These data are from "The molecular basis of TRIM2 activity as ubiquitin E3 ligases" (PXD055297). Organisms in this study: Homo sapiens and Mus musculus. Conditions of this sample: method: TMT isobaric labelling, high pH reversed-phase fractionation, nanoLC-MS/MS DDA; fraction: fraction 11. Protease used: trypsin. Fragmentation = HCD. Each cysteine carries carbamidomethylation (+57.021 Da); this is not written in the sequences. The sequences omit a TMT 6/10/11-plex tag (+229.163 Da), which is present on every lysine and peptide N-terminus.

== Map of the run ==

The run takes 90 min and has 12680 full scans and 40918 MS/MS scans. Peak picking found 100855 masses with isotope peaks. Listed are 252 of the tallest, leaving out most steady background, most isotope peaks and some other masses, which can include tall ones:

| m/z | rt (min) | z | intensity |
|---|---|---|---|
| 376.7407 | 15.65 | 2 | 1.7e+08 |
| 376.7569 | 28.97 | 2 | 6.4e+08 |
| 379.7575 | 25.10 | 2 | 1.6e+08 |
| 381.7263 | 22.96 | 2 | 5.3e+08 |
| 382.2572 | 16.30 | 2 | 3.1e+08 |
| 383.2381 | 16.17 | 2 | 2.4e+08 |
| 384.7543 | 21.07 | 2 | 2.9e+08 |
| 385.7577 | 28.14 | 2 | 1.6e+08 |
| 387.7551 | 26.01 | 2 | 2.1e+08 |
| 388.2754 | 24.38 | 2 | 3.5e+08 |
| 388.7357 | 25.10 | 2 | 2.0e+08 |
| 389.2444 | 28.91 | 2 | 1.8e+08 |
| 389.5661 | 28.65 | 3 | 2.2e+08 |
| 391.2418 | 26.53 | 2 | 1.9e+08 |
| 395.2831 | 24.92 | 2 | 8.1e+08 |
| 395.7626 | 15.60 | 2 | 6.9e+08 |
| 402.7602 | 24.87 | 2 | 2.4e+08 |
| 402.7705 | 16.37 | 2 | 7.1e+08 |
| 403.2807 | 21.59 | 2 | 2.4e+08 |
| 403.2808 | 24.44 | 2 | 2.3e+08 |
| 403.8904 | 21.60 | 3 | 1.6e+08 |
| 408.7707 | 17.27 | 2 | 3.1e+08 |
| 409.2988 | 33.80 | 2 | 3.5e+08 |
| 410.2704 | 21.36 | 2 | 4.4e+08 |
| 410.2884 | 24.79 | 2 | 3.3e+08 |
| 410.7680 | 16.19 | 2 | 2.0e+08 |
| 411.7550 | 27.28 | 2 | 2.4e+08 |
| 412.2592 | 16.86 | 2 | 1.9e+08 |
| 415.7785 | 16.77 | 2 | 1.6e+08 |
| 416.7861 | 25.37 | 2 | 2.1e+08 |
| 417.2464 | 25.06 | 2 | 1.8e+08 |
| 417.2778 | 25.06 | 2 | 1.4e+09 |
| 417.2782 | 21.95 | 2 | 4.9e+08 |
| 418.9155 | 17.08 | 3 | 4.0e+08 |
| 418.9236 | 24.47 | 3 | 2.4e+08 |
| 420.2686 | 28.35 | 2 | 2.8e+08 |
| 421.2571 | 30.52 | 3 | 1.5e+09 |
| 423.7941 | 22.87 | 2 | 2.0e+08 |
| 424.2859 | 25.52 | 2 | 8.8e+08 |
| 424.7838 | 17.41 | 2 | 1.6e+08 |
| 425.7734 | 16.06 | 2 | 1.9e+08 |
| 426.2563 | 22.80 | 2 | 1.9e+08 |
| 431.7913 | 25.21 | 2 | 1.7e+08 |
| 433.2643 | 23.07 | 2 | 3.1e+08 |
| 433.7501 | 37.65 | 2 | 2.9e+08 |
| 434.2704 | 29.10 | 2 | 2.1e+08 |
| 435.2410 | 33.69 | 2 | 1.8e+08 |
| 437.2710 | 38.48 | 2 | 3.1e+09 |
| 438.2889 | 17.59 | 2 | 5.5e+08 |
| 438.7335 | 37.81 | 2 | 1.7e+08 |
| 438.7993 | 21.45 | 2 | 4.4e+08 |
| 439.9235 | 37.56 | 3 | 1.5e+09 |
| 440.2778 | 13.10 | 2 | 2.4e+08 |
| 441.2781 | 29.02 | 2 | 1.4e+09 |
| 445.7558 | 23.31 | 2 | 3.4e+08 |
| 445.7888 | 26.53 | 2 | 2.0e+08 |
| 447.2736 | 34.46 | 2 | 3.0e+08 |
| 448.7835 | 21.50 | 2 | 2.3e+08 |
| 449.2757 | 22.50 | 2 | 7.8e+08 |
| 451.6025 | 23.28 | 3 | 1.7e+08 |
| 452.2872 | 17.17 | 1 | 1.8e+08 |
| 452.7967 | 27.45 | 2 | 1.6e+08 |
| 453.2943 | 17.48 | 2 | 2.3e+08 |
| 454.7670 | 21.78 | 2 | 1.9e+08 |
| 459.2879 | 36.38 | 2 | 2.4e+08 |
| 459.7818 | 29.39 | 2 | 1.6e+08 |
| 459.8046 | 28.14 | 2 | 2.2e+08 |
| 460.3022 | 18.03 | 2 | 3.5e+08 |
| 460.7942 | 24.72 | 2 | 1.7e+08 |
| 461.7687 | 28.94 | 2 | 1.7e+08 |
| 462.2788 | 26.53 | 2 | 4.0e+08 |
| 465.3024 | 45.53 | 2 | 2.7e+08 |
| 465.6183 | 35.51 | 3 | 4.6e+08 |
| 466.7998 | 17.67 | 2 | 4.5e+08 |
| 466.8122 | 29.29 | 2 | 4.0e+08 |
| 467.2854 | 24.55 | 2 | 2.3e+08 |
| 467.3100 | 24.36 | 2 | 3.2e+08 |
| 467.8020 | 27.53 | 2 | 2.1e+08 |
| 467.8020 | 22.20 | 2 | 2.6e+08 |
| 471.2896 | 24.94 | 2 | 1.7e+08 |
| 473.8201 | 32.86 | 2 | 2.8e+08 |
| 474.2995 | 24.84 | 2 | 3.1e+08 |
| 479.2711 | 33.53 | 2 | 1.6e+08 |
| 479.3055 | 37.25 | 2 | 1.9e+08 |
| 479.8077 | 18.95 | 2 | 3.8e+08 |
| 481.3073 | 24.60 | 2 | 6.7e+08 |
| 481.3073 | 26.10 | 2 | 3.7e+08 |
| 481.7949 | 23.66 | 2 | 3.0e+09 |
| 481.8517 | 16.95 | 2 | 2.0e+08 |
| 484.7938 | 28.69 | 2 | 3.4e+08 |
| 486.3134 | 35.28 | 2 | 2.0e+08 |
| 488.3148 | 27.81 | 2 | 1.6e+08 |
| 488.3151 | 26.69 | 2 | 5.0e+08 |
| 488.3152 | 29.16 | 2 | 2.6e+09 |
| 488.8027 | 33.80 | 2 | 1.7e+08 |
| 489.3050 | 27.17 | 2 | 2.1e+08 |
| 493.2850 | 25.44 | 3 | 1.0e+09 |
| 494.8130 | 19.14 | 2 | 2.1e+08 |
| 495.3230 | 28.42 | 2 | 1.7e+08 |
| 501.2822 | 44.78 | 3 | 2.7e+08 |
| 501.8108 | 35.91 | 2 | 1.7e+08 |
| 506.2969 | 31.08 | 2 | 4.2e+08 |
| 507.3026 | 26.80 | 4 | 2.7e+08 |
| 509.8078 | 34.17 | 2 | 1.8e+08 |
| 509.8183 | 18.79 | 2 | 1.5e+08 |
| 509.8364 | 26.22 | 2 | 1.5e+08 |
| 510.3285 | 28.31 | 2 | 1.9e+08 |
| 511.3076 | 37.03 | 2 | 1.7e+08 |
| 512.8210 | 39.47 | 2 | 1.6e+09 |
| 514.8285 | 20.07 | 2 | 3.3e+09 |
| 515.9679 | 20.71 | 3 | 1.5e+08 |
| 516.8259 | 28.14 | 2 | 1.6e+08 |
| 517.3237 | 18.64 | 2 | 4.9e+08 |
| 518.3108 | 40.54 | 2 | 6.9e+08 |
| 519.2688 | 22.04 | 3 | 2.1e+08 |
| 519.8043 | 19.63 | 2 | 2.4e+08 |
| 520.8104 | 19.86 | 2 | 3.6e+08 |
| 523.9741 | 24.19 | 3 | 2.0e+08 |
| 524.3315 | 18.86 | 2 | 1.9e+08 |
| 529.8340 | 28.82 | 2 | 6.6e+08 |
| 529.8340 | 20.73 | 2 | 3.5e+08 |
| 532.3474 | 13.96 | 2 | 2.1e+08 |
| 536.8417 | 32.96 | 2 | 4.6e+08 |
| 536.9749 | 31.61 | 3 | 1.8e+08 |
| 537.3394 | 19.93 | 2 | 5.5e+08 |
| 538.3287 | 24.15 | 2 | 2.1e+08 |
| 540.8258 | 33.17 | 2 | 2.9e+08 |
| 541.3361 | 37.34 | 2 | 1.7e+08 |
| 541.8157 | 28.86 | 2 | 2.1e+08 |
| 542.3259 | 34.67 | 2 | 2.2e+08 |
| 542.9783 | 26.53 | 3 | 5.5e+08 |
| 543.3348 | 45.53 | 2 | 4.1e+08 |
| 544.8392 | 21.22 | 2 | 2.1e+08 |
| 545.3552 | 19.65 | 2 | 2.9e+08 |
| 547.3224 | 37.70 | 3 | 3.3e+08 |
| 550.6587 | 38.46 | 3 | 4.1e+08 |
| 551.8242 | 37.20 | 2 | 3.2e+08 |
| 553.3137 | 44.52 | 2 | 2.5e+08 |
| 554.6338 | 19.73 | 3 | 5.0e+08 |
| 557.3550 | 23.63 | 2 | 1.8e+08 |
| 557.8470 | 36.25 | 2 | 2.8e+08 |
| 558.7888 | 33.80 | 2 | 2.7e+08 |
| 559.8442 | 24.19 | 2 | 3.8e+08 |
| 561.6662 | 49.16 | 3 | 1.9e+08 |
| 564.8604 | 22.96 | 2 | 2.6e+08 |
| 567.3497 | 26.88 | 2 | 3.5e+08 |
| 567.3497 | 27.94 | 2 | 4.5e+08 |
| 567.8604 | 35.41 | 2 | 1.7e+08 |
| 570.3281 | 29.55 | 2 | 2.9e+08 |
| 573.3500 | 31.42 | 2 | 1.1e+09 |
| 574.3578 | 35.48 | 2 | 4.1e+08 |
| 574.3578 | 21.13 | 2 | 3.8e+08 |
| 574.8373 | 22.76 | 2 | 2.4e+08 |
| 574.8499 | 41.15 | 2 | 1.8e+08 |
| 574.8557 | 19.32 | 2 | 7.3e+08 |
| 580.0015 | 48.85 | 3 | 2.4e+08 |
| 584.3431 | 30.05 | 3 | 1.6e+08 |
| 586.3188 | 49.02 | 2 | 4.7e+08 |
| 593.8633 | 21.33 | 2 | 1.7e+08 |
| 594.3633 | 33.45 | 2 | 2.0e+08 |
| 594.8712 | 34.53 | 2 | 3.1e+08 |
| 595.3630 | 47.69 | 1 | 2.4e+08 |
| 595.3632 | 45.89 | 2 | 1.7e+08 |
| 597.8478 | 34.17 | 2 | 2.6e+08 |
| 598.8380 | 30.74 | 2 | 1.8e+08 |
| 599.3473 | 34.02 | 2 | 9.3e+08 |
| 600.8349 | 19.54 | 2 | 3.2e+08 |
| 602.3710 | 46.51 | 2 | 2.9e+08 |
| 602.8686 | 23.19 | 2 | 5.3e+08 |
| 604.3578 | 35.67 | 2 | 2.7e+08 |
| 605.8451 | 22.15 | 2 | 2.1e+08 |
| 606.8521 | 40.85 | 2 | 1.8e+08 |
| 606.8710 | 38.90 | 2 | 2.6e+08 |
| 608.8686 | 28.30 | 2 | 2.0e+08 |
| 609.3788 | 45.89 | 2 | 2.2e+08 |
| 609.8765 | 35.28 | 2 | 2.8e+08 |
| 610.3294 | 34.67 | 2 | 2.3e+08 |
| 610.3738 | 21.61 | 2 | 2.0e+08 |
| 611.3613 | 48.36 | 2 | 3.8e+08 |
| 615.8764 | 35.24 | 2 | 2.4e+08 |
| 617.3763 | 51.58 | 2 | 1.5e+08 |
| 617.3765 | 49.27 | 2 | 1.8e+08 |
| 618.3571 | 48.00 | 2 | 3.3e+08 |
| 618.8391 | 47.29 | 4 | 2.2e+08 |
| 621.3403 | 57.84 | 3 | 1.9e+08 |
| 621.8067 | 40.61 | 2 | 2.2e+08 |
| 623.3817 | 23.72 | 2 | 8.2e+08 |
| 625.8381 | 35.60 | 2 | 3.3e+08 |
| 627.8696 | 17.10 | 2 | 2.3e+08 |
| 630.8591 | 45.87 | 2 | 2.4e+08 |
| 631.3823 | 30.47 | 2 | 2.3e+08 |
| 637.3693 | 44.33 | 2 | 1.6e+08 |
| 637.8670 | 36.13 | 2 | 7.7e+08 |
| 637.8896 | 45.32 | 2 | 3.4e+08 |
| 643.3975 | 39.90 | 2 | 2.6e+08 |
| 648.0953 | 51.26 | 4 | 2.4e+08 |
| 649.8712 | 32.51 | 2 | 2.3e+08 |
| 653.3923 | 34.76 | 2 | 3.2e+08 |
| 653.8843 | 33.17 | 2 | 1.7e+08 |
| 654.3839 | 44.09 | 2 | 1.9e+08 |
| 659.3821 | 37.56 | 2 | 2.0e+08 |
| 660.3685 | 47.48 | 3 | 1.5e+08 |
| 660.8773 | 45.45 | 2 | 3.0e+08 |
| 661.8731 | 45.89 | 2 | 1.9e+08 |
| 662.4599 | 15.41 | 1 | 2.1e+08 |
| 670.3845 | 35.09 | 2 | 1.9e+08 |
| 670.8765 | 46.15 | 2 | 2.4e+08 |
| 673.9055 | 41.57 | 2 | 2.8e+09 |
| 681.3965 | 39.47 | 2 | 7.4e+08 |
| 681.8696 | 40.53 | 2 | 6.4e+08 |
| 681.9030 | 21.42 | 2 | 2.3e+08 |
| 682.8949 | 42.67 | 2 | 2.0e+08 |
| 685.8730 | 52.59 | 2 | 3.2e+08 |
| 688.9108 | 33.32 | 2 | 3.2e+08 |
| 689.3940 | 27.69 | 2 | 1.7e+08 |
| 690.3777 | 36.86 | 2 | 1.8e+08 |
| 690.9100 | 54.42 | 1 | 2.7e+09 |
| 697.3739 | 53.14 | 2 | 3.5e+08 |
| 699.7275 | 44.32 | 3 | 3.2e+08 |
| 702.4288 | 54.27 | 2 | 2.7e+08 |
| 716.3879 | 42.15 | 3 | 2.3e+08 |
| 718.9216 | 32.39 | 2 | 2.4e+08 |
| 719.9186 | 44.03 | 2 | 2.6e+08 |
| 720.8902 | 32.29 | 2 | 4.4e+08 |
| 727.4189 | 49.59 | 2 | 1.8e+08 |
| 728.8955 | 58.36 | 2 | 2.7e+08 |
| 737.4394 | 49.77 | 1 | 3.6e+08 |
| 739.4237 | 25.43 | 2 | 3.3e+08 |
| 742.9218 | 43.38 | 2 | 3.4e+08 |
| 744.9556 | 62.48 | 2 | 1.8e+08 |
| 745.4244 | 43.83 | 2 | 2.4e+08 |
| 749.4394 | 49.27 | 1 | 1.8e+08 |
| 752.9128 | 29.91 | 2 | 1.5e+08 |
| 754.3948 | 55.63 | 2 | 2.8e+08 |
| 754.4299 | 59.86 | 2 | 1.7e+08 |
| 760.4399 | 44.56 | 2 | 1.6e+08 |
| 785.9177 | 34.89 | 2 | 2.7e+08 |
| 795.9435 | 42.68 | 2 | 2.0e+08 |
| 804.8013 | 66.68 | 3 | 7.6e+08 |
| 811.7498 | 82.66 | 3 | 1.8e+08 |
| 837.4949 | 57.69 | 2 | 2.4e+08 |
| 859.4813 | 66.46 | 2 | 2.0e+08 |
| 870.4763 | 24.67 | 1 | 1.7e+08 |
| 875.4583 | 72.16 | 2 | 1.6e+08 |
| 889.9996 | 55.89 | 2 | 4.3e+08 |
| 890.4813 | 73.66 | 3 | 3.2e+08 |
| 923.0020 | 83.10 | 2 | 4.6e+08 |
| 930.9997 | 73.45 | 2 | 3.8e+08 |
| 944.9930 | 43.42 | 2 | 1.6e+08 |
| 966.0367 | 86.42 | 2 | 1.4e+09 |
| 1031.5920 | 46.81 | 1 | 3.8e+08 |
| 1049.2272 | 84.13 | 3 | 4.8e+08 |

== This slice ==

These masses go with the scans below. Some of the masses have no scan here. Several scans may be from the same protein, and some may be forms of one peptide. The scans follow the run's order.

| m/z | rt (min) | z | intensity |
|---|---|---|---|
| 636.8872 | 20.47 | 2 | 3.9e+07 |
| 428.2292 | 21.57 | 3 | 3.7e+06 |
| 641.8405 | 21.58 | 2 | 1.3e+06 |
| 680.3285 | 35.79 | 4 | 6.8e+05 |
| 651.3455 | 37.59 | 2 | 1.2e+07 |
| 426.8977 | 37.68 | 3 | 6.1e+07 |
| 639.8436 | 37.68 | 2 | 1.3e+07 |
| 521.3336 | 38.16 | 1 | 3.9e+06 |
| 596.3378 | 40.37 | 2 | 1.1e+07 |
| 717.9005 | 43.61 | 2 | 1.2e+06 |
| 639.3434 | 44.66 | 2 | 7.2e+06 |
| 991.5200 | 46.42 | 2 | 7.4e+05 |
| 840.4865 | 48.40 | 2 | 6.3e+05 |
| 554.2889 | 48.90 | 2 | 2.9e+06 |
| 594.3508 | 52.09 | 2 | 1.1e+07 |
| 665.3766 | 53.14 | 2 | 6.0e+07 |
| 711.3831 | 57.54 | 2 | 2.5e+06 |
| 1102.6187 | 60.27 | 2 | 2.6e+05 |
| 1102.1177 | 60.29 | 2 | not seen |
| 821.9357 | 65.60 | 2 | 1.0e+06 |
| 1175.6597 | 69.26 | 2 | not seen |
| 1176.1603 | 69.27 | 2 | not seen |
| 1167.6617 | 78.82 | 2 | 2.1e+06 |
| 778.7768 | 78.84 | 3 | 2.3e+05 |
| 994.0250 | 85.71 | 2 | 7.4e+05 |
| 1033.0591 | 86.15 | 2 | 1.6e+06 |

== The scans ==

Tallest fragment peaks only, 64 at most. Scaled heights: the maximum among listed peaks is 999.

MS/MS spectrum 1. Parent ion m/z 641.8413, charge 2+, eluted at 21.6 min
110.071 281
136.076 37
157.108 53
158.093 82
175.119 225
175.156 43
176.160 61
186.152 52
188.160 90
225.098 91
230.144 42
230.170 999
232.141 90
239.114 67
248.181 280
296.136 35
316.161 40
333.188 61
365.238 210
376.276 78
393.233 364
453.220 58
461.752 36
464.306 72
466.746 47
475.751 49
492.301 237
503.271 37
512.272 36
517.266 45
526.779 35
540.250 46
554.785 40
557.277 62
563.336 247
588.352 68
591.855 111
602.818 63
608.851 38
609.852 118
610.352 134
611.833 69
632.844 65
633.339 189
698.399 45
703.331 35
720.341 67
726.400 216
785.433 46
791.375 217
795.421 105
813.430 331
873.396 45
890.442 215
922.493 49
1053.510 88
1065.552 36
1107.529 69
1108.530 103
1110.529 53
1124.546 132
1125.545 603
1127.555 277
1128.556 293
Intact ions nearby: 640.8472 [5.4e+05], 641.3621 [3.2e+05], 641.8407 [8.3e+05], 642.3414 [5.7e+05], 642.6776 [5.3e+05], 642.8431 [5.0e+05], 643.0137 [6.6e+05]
Sequence: YVAYSHTGR (almost certain, 99%)
From: Endoplasmic reticulum-Golgi intermediate compartment protein 1 (Ergic1, Q9DC16)
Explained peaks:
imm H	110.071
imm Y	136.076
y1-H2O	157.108
y1-NH3	158.093
y1	175.119
int. SH	225.098
tag ion	230.170
y2	232.141
int. HT	239.114
int. HTG	296.136
y3-NH3	316.161
y3	333.188
a1	365.238
b1	393.233
y4-NH3	453.220
a2	464.306
b6-H2O++	466.746
b6++	475.751
b2	492.301
b7-H2O++	517.266
y5-NH3	540.250
b8++	554.785
y5	557.277
b3	563.336
p-H2O++	632.844
y6	720.341
b4	726.400
a5	785.433
y7	791.375
b5-H2O	795.421
b5	813.430
y8	890.442

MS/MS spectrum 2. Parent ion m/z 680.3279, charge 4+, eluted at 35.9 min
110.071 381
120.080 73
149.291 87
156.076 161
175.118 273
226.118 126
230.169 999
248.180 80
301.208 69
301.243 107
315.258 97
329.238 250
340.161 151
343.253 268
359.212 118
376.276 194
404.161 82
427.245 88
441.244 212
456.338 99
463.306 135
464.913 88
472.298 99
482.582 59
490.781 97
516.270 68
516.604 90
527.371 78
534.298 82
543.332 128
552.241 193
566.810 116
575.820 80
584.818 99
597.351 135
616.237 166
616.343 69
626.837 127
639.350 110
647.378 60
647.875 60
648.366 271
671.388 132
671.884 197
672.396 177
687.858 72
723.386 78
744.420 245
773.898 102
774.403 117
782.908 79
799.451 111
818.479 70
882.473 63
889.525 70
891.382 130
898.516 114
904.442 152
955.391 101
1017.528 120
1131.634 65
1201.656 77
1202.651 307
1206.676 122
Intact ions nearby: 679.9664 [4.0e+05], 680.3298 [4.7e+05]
Sequence: VPGNFHVSTHSATAQPQNPDM(+15.99)TH (almost certain, 99%)
From: Endoplasmic reticulum-Golgi intermediate compartment protein 1 (Ergic1, Q9DC16)
Explained peaks:
imm H	110.071
imm F	120.080
y1	156.076
tag ion	230.169
a1	301.243
b1	329.238
y3-CH4SO	340.161
y3	404.161
b6++	441.244
b11+++	464.913
b7++	490.781
b8++	534.298
y5-CH4SO	552.241
b9-H2O++	575.820
b9++	584.818
b4	597.351
y5	616.237
b11-H2O++	687.858
b12-H2O++	723.386
b5	744.420
b13-H2O++	773.898
b13-NH3++	774.403
b13++	782.908
y8	955.391

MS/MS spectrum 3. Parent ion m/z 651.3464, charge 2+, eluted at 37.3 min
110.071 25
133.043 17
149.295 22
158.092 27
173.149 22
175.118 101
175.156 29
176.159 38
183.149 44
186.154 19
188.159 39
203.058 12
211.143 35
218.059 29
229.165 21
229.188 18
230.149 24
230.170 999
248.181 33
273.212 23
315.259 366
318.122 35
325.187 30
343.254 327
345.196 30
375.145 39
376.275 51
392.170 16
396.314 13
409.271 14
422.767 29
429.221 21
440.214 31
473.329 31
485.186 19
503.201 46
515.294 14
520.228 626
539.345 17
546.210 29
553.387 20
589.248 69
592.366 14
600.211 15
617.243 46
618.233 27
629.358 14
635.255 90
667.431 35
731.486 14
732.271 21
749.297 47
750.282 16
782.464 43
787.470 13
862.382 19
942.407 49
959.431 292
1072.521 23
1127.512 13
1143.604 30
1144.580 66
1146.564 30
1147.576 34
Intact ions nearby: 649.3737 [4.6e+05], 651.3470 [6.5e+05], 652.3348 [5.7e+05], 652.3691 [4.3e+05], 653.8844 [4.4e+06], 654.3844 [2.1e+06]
Sequence: IPLNN(+0.98)GAGCR (almost certain, 99%)
From: Endoplasmic reticulum-Golgi intermediate compartment protein 1 (Ergic1, Q9DC16)
Explained peaks:
imm C(cam)	133.043
y1-NH3	158.092
y1	175.118
int. PL-CO	183.149
int. PL	211.143
int. GC	218.059
tag ion	230.170
a1	315.259
y2-NH3	318.122
int. PLN	325.187
b1	343.254
y3-NH3	375.145
y3	392.170
int. PLNN(+0.98)	440.214
y5-NH3	503.201
y5	520.228
b3	553.387
y6-NH3	618.233
y6	635.255
b4	667.431
y7-NH3	732.271
y7	749.297
b5	782.464
y8	862.382
y9-NH3	942.407
y9	959.431

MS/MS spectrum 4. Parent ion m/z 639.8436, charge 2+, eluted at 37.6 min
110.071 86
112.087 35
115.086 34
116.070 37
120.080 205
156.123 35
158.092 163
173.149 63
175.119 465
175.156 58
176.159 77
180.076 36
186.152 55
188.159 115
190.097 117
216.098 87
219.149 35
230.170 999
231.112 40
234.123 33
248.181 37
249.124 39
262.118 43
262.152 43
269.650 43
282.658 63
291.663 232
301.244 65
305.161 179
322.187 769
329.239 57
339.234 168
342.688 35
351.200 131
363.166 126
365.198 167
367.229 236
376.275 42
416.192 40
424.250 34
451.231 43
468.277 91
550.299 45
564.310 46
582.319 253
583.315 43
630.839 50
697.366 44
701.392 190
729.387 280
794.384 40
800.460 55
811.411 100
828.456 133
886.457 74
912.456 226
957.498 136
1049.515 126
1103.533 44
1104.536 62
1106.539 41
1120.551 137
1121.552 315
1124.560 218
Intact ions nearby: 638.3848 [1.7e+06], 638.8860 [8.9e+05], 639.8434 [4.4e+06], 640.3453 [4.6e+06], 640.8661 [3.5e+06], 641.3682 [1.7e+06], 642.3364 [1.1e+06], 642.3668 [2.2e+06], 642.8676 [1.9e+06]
Sequence: HTNFVEFR (almost certain, 99%)
From: AP-2 complex subunit sigma (Ap2s1, P62743)
Explained peaks:
imm H	110.071
imm R-NH3	112.087
imm F	120.080
y1-NH3	158.092
y1	175.119
int. TN	216.098
tag ion	230.170
int. NF-CO	234.123
int. NF	262.118
y2-NH3	305.161
y2	322.187
a1	339.234
int. TNF	363.166
b4++	365.198
b1	367.229
y3	451.231
b2	468.277
y4	550.299
b3-H2O	564.310
b3	582.319
p-H2O++	630.839
y5	697.366
a4	701.392
b4	729.387
y6-NH3	794.384
a5	800.460
y6	811.411
b5	828.456
y7	912.456
b6	957.498

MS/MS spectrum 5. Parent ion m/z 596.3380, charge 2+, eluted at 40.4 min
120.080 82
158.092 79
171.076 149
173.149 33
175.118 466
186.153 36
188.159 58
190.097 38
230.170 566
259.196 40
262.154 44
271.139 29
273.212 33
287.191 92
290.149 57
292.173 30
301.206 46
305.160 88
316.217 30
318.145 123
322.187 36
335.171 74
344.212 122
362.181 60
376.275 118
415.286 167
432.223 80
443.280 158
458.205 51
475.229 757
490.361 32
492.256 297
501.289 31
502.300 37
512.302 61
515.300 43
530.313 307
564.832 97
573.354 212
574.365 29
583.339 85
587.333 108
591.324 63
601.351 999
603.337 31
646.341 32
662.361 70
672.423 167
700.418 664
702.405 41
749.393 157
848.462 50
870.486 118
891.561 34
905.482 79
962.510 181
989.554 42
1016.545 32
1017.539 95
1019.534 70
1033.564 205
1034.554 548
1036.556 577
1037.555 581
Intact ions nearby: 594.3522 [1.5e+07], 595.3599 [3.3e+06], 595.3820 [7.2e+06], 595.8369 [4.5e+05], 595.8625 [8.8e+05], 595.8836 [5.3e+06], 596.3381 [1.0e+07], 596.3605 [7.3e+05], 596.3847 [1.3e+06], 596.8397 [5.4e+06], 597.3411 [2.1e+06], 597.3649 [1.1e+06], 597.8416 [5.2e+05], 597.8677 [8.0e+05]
Sequence: GGVSAVP(+15.99)GFR (more likely than not, 75%)
From: Collagen alpha-2(IV) chain (Col4a2, P08122), if the peptide is right
Explained peaks:
imm F	120.080
y1-NH3	158.092
int. P(+15.99)G	171.076
y1	175.118
tag ion	230.170
a1	259.196
b1	287.191
y2-NH3	305.160
a2	316.217
int. P(+15.99)GF	318.145
y2	322.187
b2	344.212
y3-NH3	362.181
a3	415.286
b3	443.280
y4-NH3	475.229
y4	492.256
b4-H2O	512.302
b4	530.313
a5	573.354
b5-H2O	583.339
p-H2O++	587.333
y5	591.324
b5	601.351
y6	662.361
a6	672.423
b6	700.418
y7	749.393
y8	848.462
b8	870.486
y9	905.482

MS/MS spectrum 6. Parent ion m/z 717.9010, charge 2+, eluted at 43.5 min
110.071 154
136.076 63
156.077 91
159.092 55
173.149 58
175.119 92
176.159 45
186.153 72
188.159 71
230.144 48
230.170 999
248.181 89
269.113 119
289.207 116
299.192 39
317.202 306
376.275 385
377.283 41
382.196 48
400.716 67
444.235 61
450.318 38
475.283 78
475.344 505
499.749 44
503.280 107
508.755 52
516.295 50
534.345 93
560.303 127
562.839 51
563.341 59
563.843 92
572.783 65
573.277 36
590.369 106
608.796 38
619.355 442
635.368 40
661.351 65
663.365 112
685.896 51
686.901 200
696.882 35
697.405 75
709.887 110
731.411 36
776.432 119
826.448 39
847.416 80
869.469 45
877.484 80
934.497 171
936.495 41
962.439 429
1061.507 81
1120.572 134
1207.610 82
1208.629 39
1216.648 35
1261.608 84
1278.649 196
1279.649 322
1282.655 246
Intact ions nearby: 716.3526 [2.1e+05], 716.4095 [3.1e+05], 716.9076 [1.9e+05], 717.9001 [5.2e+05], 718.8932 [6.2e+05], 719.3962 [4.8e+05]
Sequence: unidentified

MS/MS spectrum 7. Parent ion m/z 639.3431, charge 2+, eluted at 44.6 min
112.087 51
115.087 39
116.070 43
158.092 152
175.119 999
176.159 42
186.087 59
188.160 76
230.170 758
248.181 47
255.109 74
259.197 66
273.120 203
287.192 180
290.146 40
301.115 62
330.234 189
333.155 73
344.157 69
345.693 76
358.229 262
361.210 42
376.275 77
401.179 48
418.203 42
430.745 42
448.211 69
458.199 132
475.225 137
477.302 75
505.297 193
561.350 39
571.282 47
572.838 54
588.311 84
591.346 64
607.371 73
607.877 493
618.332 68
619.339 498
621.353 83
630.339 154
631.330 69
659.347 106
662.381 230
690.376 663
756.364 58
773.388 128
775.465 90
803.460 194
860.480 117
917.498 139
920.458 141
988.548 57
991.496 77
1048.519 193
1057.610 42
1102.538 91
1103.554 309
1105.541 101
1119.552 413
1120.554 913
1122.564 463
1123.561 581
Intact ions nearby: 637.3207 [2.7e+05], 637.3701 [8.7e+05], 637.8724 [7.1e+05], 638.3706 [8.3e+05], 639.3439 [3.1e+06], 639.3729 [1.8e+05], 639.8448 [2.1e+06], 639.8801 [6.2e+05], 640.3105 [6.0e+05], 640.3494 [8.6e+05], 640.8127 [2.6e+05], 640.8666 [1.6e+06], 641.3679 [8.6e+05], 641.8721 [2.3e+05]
Sequence: GAFNALGGADR (almost certain, 99%)
From: Endoplasmic reticulum-Golgi intermediate compartment protein 1 (Ergic1, Q9DC16)
Explained peaks:
imm R-NH3	112.087
y1-NH3	158.092
y1	175.119
int. NA	186.087
tag ion	230.170
a1	259.197
y2-NH3	273.120
b1	287.192
y2	290.146
int. GGAD	301.115
a2	330.234
int. AFN	333.155
y3-NH3	344.157
b2	358.229
y4-NH3	401.179
y4	418.203
y5-NH3	458.199
y5	475.225
a3	477.302
b3	505.297
y6-NH3	571.282
y6	588.311
a4	591.346
b4	619.339
p-H2O++	630.339
y7	659.347
a5	662.381
b5	690.376
y8-NH3	756.364
y8	773.388
a6	775.465
b6	803.460
b7	860.480
b8	917.498
y9	920.458
b9	988.548
y10	991.496

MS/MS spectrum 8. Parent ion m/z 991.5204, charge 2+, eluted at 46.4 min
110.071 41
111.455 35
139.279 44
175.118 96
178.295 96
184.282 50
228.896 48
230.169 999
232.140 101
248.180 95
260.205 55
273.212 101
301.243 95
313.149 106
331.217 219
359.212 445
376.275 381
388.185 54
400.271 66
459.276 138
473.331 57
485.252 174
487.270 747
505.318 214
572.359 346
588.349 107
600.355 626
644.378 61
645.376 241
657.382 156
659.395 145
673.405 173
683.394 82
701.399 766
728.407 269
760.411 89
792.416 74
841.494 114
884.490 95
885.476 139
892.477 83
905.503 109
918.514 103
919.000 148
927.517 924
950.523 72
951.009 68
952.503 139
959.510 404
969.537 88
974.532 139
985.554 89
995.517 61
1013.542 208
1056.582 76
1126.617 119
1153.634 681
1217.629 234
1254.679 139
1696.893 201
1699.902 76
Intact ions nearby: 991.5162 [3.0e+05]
Sequence: EQLTPSQLM(+15.99)GM(+15.99)EK (almost certain, 99%)
From: Transcription factor A, mitochondrial (Tfam, P40630)
Explained peaks:
tag ion	230.169
int. PSQ	313.149
a1	331.217
b1	359.212
y1	376.275
a2	459.276
y6++	485.252
b2	487.270
y2	505.318
a3	572.359
b3	600.355
y4-CH4SO	645.376
a4	673.405
b4-H2O	683.394
b4	701.399
y5-CH4SO	792.416
b6	885.476
a7	985.554
b7	1013.542
b8	1126.617
y9-CH4SO	1217.629

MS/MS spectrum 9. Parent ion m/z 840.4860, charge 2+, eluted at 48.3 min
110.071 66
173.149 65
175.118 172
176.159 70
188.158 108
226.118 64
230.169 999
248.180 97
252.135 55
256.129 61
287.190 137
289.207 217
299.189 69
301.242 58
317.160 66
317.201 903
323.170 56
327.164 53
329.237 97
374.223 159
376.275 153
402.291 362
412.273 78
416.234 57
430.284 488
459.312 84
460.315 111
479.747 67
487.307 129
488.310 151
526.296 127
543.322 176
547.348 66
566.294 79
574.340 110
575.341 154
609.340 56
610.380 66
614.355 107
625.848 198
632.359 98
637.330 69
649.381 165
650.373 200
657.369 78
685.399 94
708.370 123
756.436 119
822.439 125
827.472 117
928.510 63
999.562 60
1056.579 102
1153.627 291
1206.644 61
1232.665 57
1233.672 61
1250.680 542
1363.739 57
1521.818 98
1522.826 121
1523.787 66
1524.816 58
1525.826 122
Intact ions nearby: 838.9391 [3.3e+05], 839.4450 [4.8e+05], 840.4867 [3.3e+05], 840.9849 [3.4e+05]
Sequence: SLPPGATAAAAPGTLR (almost certain, 99%)
From: Inner nuclear membrane protein Man1 (Lemd3, Q9WU40)
Explained peaks:
y1	175.118
int. PGA	226.118
tag ion	230.169
int. PPG	252.135
int. PGT	256.129
a1	289.207
b1	317.201
int. PPGA	323.170
int. PGAT	327.164
a2	402.291
b2-H2O	412.273
b2	430.284
y5-NH3	526.296
y5	543.322
y6	614.355
y14++	625.848
y7	685.399
y8	756.436
y9	827.472
y10	928.510
y11	999.562
y12	1056.579
y13	1153.627
y14-H2O	1232.665
y14-NH3	1233.672
y14	1250.680

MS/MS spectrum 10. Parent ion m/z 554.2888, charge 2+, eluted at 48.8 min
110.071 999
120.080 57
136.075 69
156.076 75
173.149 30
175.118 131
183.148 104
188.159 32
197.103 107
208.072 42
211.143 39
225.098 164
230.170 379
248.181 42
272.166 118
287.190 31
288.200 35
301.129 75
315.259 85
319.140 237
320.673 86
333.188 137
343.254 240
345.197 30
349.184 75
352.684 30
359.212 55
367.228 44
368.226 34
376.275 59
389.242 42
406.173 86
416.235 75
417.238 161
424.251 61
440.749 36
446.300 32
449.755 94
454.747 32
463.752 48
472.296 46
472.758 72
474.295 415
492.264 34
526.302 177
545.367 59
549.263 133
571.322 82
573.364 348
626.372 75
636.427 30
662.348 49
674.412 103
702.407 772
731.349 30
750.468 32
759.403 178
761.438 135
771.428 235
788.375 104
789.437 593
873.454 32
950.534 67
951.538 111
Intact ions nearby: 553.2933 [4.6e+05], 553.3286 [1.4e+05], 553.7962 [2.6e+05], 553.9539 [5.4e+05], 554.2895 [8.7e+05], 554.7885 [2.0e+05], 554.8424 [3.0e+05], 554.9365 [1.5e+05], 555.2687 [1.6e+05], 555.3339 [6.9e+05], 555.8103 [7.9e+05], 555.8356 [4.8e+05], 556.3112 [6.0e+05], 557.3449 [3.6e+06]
Sequence: LMVESHY (almost certain, 98%)
From: Galactokinase (Galk1, Q9R0N0)
Explained peaks:
imm H	110.071
imm Y	136.075
int. SH-CO	197.103
int. SH	225.098
tag ion	230.170
y2-H2O	301.129
a1	315.259
y2	319.140
b1	343.254
y3	406.173
a2	446.300
b6-H2O++	454.747
b6++	463.752
b2	474.295
a3	545.367
b3	573.364
a4	674.412
b4	702.407
a5	761.438
b5-H2O	771.428
b5	789.437

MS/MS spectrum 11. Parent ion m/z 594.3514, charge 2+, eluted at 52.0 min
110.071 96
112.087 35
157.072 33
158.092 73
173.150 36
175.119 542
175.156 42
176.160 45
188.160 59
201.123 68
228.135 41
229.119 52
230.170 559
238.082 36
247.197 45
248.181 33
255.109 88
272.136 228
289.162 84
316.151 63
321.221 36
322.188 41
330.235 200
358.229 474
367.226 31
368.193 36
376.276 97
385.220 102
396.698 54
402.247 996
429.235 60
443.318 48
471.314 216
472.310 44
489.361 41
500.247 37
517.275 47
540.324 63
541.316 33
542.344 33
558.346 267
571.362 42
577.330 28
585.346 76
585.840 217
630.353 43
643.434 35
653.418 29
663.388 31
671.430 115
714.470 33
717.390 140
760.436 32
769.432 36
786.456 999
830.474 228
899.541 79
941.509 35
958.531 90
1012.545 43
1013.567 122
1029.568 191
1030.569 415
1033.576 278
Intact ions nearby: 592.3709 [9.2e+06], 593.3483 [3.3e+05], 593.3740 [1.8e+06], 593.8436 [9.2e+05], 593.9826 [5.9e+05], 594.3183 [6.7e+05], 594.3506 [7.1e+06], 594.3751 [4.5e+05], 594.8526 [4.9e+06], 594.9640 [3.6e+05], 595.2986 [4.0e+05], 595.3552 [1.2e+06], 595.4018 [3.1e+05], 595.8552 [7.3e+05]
Sequence: QLSLDINR (almost certain, 99%)
From: Bromodomain-containing protein 3 (Brd3, Q8K2F0)
Explained peaks:
imm R-NH3	112.087
y1-NH3	158.092
y1	175.119
int. LS	201.123
int. IN	228.135
int. LD	229.119
tag ion	230.170
y2-NH3	272.136
y2	289.162
int. SLD	316.151
a1	330.235
b1	358.229
y3-NH3	385.220
y3	402.247
int. LSLD	429.235
a2	443.318
b2	471.314
y4-NH3	500.247
y4	517.275
b3-NH3	541.316
b3	558.346
p-H2O++	585.346
p-NH3++	585.840
y5	630.353
a4	643.434
b4-H2O	653.418
b4	671.430
y6	717.390
b5-NH3	769.432
b5	786.456
y7	830.474
b6	899.541

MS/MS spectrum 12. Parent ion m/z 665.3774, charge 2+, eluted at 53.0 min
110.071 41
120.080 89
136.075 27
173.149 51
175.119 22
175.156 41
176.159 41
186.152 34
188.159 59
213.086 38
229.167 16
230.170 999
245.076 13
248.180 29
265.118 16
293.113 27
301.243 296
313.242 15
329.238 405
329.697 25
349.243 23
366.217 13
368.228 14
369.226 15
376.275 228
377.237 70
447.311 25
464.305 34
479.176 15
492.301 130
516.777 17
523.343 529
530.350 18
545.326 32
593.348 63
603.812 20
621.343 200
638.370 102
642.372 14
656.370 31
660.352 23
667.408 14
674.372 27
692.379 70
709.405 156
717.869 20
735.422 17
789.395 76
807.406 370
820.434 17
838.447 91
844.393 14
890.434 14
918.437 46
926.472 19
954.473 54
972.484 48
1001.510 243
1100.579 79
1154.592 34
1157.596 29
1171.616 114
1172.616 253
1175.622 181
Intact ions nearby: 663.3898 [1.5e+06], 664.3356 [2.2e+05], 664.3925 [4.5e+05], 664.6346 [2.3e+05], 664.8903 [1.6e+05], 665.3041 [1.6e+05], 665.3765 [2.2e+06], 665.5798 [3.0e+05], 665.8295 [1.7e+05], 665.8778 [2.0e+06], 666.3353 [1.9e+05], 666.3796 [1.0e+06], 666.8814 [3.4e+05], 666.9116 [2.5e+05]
Sequence: VYEADFK (almost certain, 99%)
From: Transcription factor A, mitochondrial (Tfam, P40630)
Explained peaks:
imm F	120.080
imm Y	136.075
tag ion	230.170
int. YE-CO	265.118
int. YE	293.113
a1	301.243
b1	329.238
y1	376.275
a2	464.305
int. YEAD	479.176
b2	492.301
y2	523.343
a3	593.348
b3	621.343
y3	638.370
p-H2O++	656.370
b4-H2O	674.372
b4	692.379
y4	709.405
b5-H2O	789.395
b5	807.406
y5-H2O	820.434
y5	838.447
b6	954.473
y6	1001.510

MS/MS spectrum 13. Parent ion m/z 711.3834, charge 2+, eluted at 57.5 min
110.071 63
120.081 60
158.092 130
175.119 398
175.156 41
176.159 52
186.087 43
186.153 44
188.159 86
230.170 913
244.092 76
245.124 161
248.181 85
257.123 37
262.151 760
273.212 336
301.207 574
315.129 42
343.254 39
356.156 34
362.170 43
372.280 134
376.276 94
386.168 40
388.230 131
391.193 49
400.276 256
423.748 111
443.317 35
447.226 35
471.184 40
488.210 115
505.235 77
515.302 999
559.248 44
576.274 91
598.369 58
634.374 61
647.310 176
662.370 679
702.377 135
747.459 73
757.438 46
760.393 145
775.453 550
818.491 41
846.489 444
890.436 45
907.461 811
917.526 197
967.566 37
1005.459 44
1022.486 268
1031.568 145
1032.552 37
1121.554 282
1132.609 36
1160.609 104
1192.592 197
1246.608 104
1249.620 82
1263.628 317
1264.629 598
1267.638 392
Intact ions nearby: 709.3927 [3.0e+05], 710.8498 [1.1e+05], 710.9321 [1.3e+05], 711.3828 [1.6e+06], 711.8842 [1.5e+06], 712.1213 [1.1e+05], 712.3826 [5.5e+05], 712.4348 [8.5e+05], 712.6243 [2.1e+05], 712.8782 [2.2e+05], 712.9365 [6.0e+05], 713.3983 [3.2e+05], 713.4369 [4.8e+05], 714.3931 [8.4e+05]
Sequence: AVDFLAANESR (almost certain, 99%)
From: Inner nuclear membrane protein Man1 (Lemd3, Q9WU40)
Explained peaks:
imm F	120.081
y1-NH3	158.092
y1	175.119
int. AN	186.087
tag ion	230.170
int. NE	244.092
y2-NH3	245.124
int. AAN	257.123
y2	262.151
a1	273.212
b1	301.207
int. ANE	315.129
int. VDF	362.170
a2	372.280
int. AANE	386.168
y3	391.193
b2	400.276
int. DFLA	447.226
y4-NH3	488.210
y4	505.235
b3	515.302
y5-NH3	559.248
y5	576.274
a4	634.374
y6	647.310
b4	662.370
p-H2O++	702.377
a5	747.459
b5-H2O	757.438
y7	760.393
b5	775.453
a6	818.491
b6	846.489
y8-NH3	890.436
y8	907.461
b7	917.526
y9-NH3	1005.459
y9	1022.486
b8	1031.568
y10	1121.554
b9	1160.609

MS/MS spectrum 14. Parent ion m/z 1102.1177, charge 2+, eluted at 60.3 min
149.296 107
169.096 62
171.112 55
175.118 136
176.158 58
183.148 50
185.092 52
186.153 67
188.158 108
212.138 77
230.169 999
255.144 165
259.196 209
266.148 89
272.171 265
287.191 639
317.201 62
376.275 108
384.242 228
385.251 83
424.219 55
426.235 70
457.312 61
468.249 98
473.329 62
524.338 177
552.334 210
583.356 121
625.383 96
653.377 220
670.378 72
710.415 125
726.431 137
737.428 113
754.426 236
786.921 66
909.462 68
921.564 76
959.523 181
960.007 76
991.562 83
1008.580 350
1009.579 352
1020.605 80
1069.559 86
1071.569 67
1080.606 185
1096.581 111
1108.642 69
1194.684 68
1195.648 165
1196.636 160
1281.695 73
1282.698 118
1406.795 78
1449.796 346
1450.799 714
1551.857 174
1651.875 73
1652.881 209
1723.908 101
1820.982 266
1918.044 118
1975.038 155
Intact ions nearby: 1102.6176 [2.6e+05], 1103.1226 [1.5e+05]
Sequence: GPPATTPASSVPLGASPTLPR (almost certain, 99%)
From: Zinc finger homeobox protein 2 (Zfhx2, Q2MHN3)
Explained peaks:
y1	175.118
tag ion	230.169
y2-NH3	255.144
a1	259.196
int. PPA	266.148
y2	272.171
b1	287.191
b2	384.242
y3	385.251
int. PLGAS	426.235
a4	524.338
b4	552.334
y5	583.356
a5	625.383
b5	653.377
y6	670.378
a6	726.431
b6	754.426
y10-NH3	991.562
y10	1008.580
y10 isotope	1009.579
b10	1096.581
y12	1194.684
b11	1195.648
y13	1281.695
y15	1449.796
y17	1651.875

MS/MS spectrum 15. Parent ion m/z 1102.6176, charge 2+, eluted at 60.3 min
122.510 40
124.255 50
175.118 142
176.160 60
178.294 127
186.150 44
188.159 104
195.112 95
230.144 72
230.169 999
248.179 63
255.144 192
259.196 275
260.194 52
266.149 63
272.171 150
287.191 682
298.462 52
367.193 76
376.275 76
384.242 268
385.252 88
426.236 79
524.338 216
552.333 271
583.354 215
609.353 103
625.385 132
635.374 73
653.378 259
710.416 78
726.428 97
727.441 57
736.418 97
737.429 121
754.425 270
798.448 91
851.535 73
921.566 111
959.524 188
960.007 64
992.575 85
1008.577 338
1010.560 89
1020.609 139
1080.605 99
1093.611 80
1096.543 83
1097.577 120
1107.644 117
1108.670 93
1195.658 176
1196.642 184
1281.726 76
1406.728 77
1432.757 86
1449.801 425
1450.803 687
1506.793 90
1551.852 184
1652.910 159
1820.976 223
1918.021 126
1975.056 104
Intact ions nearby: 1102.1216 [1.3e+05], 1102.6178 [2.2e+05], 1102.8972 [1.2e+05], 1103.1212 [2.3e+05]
Sequence: GPPATTPASSVPLGASPTLPR with an M+1 precursor (almost certain, 99%)
From: Zinc finger homeobox protein 2 (Zfhx2, Q2MHN3)
Explained peaks:
y1	175.118
int. PP	195.112
tag ion	230.169
y2-NH3	255.144
a1	259.196
int. PPA	266.149
y2	272.171
b1	287.191
b2	384.242
y3	385.252
int. PLGAS	426.236
a4	524.338
b4	552.333
y5	583.354
a5	625.385
b5-H2O	635.374
b5	653.378
a6	726.428
b6-H2O	736.418
b6	754.425
y8	798.448
y10	1008.577
p-NH3++	1093.611
y11	1107.644
b11	1195.658
y13	1281.726
y15-NH3	1432.757
y15	1449.801
y15 isotope	1450.803

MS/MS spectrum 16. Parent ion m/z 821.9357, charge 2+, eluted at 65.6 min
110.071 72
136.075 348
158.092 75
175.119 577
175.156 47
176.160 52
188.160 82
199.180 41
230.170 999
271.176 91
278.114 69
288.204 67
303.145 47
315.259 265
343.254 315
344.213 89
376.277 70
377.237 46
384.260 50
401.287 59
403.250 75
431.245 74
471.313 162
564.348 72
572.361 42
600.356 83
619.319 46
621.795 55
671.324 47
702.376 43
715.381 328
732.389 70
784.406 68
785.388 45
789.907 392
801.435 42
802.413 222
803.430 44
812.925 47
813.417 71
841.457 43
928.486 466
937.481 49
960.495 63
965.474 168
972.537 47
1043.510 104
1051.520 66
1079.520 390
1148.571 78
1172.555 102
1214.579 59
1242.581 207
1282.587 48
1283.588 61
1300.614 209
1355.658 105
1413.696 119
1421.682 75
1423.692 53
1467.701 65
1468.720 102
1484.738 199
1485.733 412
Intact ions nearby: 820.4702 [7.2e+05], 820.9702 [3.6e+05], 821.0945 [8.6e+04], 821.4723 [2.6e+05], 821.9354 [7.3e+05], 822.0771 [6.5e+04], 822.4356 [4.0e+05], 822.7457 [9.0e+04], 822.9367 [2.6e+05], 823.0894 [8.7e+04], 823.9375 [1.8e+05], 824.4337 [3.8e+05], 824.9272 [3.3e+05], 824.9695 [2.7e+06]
Sequence: LQEDSYNYLIR (almost certain, 99%)
From: TAF5-like RNA polymerase II p300/CBP-associated factor-associated factor 65 kDa subunit 5L (Taf5l, Q91WQ5)
Explained peaks:
imm Y	136.075
y1-NH3	158.092
y1	175.119
tag ion	230.170
y2-NH3	271.176
int. YN	278.114
y2	288.204
a1	315.259
b1	343.254
y3-NH3	384.260
y3	401.287
b2	471.313
y4	564.348
a3	572.361
b3	600.356
b4	715.381
b5-H2O	784.406
b5-NH3	785.388
b5	802.413
p-H2O++	812.925
p-NH3++	813.417
y6	841.457
y7	928.486
a6	937.481
b6	965.474
y8	1043.510
a7	1051.520
b7	1079.520
y9	1172.555
a8	1214.579
b8	1242.581
y10-NH3	1283.588
y10	1300.614
b9	1355.658

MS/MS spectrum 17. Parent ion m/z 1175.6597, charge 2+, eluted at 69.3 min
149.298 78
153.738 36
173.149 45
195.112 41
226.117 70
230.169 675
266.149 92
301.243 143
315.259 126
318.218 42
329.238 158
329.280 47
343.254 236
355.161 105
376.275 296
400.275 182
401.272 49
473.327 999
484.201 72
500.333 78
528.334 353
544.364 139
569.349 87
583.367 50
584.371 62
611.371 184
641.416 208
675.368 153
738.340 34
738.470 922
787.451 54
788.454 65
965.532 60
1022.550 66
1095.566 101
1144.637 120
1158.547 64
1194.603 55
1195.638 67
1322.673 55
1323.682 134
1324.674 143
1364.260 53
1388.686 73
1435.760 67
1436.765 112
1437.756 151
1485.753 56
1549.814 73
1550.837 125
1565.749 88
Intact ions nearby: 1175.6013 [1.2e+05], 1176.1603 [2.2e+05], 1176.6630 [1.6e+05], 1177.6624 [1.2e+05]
Sequence: VAQM(+15.99)PQEEVELLPPAPK (almost certain, 99%)
From: Bromodomain-containing protein 3 (Brd3, Q8K2F0)
Explained peaks:
int. PP	195.112
int. PQ	226.117
tag ion	230.169
int. PPA	266.149
a1	301.243
b1	329.238
int. PQE	355.161
y1	376.275
b2	400.275
y2	473.327
int. PQEE	484.201
a3	500.333
b3	528.334
y3	544.364
b4-CH4SO	611.371
y4	641.416
b4	675.368
y5	738.470
b10-CH4SO	1322.673
b11-CH4SO	1435.760
b11-CH4SO isotope	1436.765

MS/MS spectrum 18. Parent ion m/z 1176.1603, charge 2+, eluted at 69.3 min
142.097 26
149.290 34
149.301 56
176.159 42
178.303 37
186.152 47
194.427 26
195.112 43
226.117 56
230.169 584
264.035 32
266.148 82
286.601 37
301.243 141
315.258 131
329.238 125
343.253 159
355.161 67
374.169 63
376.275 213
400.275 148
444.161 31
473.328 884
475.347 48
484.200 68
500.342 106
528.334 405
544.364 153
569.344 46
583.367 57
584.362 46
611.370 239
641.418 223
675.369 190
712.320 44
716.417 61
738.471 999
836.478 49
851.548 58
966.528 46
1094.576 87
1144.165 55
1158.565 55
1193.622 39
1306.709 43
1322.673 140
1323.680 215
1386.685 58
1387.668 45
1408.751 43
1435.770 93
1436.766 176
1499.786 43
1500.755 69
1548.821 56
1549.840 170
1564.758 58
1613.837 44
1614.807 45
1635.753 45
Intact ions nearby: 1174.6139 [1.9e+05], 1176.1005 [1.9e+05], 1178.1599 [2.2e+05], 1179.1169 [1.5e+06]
Sequence: VAQM(+15.99)PQEEVELLPPAPK with an M+1 precursor (almost certain, 99%)
From: Bromodomain-containing protein 3 (Brd3, Q8K2F0)
Explained peaks:
int. PP	195.112
int. PQ	226.117
tag ion	230.169
int. PPA	266.148
a1	301.243
b1	329.238
int. PQE	355.161
y1	376.275
b2	400.275
y2	473.328
int. PQEE	484.200
a3	500.342
b3	528.334
y3	544.364
b4-CH4SO	611.370
y4	641.418
b4	675.369
y5	738.471
b6-CH4SO	836.478
y6	851.548
b8	1158.565
b10-CH4SO	1322.673
b10-CH4SO isotope	1323.680
b10	1386.685
b11-CH4SO	1435.770
b11-CH4SO isotope	1436.766

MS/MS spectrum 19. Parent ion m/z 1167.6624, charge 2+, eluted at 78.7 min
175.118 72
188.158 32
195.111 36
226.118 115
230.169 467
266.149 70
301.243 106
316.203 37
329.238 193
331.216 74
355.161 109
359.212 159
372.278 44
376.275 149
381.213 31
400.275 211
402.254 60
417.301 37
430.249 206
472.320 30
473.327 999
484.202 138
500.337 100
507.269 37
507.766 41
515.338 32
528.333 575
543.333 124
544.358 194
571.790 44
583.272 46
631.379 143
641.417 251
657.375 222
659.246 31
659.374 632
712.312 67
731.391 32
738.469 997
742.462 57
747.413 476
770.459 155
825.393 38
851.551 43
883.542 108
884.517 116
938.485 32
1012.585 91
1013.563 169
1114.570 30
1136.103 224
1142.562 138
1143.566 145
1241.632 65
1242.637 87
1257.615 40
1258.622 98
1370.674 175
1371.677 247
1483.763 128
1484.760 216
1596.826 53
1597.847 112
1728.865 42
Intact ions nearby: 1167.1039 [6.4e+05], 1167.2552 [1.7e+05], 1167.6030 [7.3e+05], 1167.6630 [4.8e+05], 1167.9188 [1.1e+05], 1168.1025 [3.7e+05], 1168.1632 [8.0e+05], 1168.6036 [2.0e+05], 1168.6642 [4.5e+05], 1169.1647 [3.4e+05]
Compared with scan 17, this peptide measures about 15.99 Da lighter. Shared peaks include scan 17's b1, b2, b3, y1, y2, y3, y4 and y5. Shifted by that mass: scan 17's b4 to 659.374.
Sequence: VAQMPQEEVELLPPAPK (almost certain, 99%)
From: Bromodomain-containing protein 3 (Brd3, Q8K2F0)
Explained peaks:
int. PP	195.111
int. PQ	226.118
tag ion	230.169
int. PPA	266.149
a1	301.243
b1	329.238
int. PQE	355.161
a2	372.278
y1	376.275
b2	400.275
y2	473.327
int. PQEE	484.202
a3	500.337
b3	528.333
y3	544.358
int. PQEEV	583.272
a4	631.379
y4	641.417
b4	659.374
int. PQEEVE	712.312
y5	738.469
y6	851.551
a8	1114.570
b8	1142.562
b8 isotope	1143.566
b9	1241.632
b9 isotope	1242.637
b10	1370.674
b10 isotope	1371.677
b11	1483.763
b11 isotope	1484.760

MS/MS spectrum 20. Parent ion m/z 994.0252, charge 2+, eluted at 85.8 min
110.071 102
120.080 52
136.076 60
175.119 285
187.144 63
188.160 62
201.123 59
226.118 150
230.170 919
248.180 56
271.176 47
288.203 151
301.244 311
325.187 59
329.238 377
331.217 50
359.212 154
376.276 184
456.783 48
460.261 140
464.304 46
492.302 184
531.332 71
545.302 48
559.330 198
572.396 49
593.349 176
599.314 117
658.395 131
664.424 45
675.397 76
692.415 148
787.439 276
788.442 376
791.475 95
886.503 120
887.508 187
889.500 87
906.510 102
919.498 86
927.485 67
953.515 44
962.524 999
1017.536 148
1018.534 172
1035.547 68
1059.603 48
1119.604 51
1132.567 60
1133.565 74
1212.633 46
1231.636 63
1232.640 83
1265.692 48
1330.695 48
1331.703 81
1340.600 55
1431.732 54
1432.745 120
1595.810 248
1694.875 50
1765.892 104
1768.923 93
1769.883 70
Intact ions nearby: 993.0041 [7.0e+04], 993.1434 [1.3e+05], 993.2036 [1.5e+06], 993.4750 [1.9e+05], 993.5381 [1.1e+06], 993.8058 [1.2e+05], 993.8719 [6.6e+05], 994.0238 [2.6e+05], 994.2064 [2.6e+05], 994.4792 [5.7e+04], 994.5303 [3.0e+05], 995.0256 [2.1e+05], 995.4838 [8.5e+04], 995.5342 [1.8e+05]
Sequence: VYTVVDEM(+15.99)FLAGEIR (almost certain, 99%)
From: AP-2 complex subunit sigma (Ap2s1, P62743)
Explained peaks:
imm F	120.080
imm Y	136.076
y1	175.119
tag ion	230.170
y2-NH3	271.176
y2	288.203
a1	301.244
b1	329.238
a2	464.304
b2	492.302
y5	545.302
b3	593.349
y6	658.395
a4	664.424
b4	692.415
y7-H2O	787.439
b5	791.475
b6	906.510
b7-H2O	1017.536
b7-H2O isotope	1018.534
b7	1035.547
y10-CH4SO	1132.567
y10-CH4SO isotope	1133.565
y11-CH4SO	1231.636
y11-CH4SO isotope	1232.640
y12-CH4SO	1330.695

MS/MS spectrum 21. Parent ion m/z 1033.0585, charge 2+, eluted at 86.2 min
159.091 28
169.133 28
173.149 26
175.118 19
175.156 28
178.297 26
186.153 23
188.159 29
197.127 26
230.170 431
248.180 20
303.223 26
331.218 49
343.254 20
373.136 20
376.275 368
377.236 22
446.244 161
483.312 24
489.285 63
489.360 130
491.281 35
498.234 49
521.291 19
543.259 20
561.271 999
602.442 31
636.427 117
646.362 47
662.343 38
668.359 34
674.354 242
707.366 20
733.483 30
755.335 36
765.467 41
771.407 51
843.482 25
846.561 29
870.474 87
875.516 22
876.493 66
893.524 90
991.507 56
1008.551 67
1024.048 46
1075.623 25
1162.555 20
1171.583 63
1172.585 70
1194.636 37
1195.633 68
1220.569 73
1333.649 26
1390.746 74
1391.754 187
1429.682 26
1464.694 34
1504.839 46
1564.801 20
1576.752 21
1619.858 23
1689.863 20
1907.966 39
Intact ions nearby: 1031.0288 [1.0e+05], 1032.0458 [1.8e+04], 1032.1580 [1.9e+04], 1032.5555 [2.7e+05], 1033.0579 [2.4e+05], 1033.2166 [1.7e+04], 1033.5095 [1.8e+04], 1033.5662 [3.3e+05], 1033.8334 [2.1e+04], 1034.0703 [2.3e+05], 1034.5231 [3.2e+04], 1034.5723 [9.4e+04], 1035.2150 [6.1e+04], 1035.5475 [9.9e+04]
Sequence: TDDIPVWDQEFLK with an M+1 precursor (highly likely, 90%)
From: S-phase kinase-associated protein 1 (Skp1, Q3TL58)
Explained peaks:
imm W	159.091
int. PV-CO	169.133
int. PV	197.127
tag ion	230.170
a1	303.223
b1	331.218
int. DQE	373.136
y1	376.275
b2	446.244
y2	489.360
int. PVWD	498.234
b3-H2O	543.259
b3	561.271
y3	636.427
a4	646.362
b4	674.354
int. PVWDQE	755.335
y4	765.467
b5	771.407
b6	870.474
y5-H2O	875.516
y5-NH3	876.493
y5	893.524
y6	1008.551
p-NH3++	1024.048
b8	1171.583
b8 isotope	1172.585
y7	1194.636
y7 isotope	1195.633
y9	1390.746
y9 isotope	1391.754

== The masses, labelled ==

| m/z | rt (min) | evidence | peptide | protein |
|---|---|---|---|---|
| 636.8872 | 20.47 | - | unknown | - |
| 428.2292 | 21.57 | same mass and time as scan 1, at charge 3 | YVAYSHTGR | Ergic1 |
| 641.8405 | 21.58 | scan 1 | YVAYSHTGR | Ergic1 |
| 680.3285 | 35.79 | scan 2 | VPGNFHVSTHSATAQPQNPDM(+15.99)TH | Ergic1 |
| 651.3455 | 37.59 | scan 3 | IPLNN(+0.98)GAGCR | Ergic1 |
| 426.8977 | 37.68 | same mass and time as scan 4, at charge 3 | HTNFVEFR | Ap2s1 |
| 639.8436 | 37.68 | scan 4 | HTNFVEFR | Ap2s1 |
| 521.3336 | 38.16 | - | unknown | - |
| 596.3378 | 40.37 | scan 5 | GGVSAVP(+15.99)GFR (uncertain) | Col4a2, if the peptide is right |
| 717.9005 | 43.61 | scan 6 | unknown | - |
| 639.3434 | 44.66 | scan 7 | GAFNALGGADR | Ergic1 |
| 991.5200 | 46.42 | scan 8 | EQLTPSQLM(+15.99)GM(+15.99)EK | Tfam |
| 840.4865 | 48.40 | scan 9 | SLPPGATAAAAPGTLR | Lemd3 |
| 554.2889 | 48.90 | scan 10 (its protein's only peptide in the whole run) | LMVESHY | Galk1 (rests on one peptide) |
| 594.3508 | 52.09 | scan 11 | QLSLDINR | Brd3 |
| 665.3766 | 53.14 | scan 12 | VYEADFK | Tfam |
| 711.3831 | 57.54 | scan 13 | AVDFLAANESR | Lemd3 |
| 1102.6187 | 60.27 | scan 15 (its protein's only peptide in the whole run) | GPPATTPASSVPLGASPTLPR with an M+1 precursor | Zfhx2 (rests on one peptide) |
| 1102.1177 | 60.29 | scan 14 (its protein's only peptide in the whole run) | GPPATTPASSVPLGASPTLPR | Zfhx2 (rests on one peptide) |
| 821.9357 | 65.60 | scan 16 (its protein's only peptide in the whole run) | LQEDSYNYLIR | Taf5l (rests on one peptide) |
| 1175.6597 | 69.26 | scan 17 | VAQM(+15.99)PQEEVELLPPAPK | Brd3 |
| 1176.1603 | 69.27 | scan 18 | VAQM(+15.99)PQEEVELLPPAPK with an M+1 precursor | Brd3 |
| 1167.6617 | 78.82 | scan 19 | VAQMPQEEVELLPPAPK | Brd3 |
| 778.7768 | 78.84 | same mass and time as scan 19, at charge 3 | VAQMPQEEVELLPPAPK | Brd3 |
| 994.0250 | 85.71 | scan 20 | VYTVVDEM(+15.99)FLAGEIR | Ap2s1 |
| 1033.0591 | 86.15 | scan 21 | TDDIPVWDQEFLK with an M+1 precursor | Skp1 |

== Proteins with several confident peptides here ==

- Scans 1, 2, 3 and 7: 4 peptides of Endoplasmic reticulum-Golgi intermediate compartment protein 1 (Ergic1, Q9DC16). These scans cover residues 107-116, 126-148, 166-176 and 216-224 of its 290 residues.
- Scans 4 and 20: 2 peptides of AP-2 complex subunit sigma (Ap2s1, P62743). These scans cover residues 46-53 and 110-124 of its 142 residues.
- Scans 8 and 12: 2 peptides of Transcription factor A, mitochondrial (Tfam, P40630). These scans cover residues 97-103 and 118-130 of its 243 residues.
- Scans 9 and 13: 2 peptides of Inner nuclear membrane protein Man1 (Lemd3, Q9WU40). These scans cover residues 419-434 and 729-739 of its 921 residues.
- Scans 11, 17, 18 and 19: 2 peptides of Bromodomain-containing protein 3 (Brd3, Q8K2F0). These scans cover residues 136-152 and 580-587 of its 726 residues.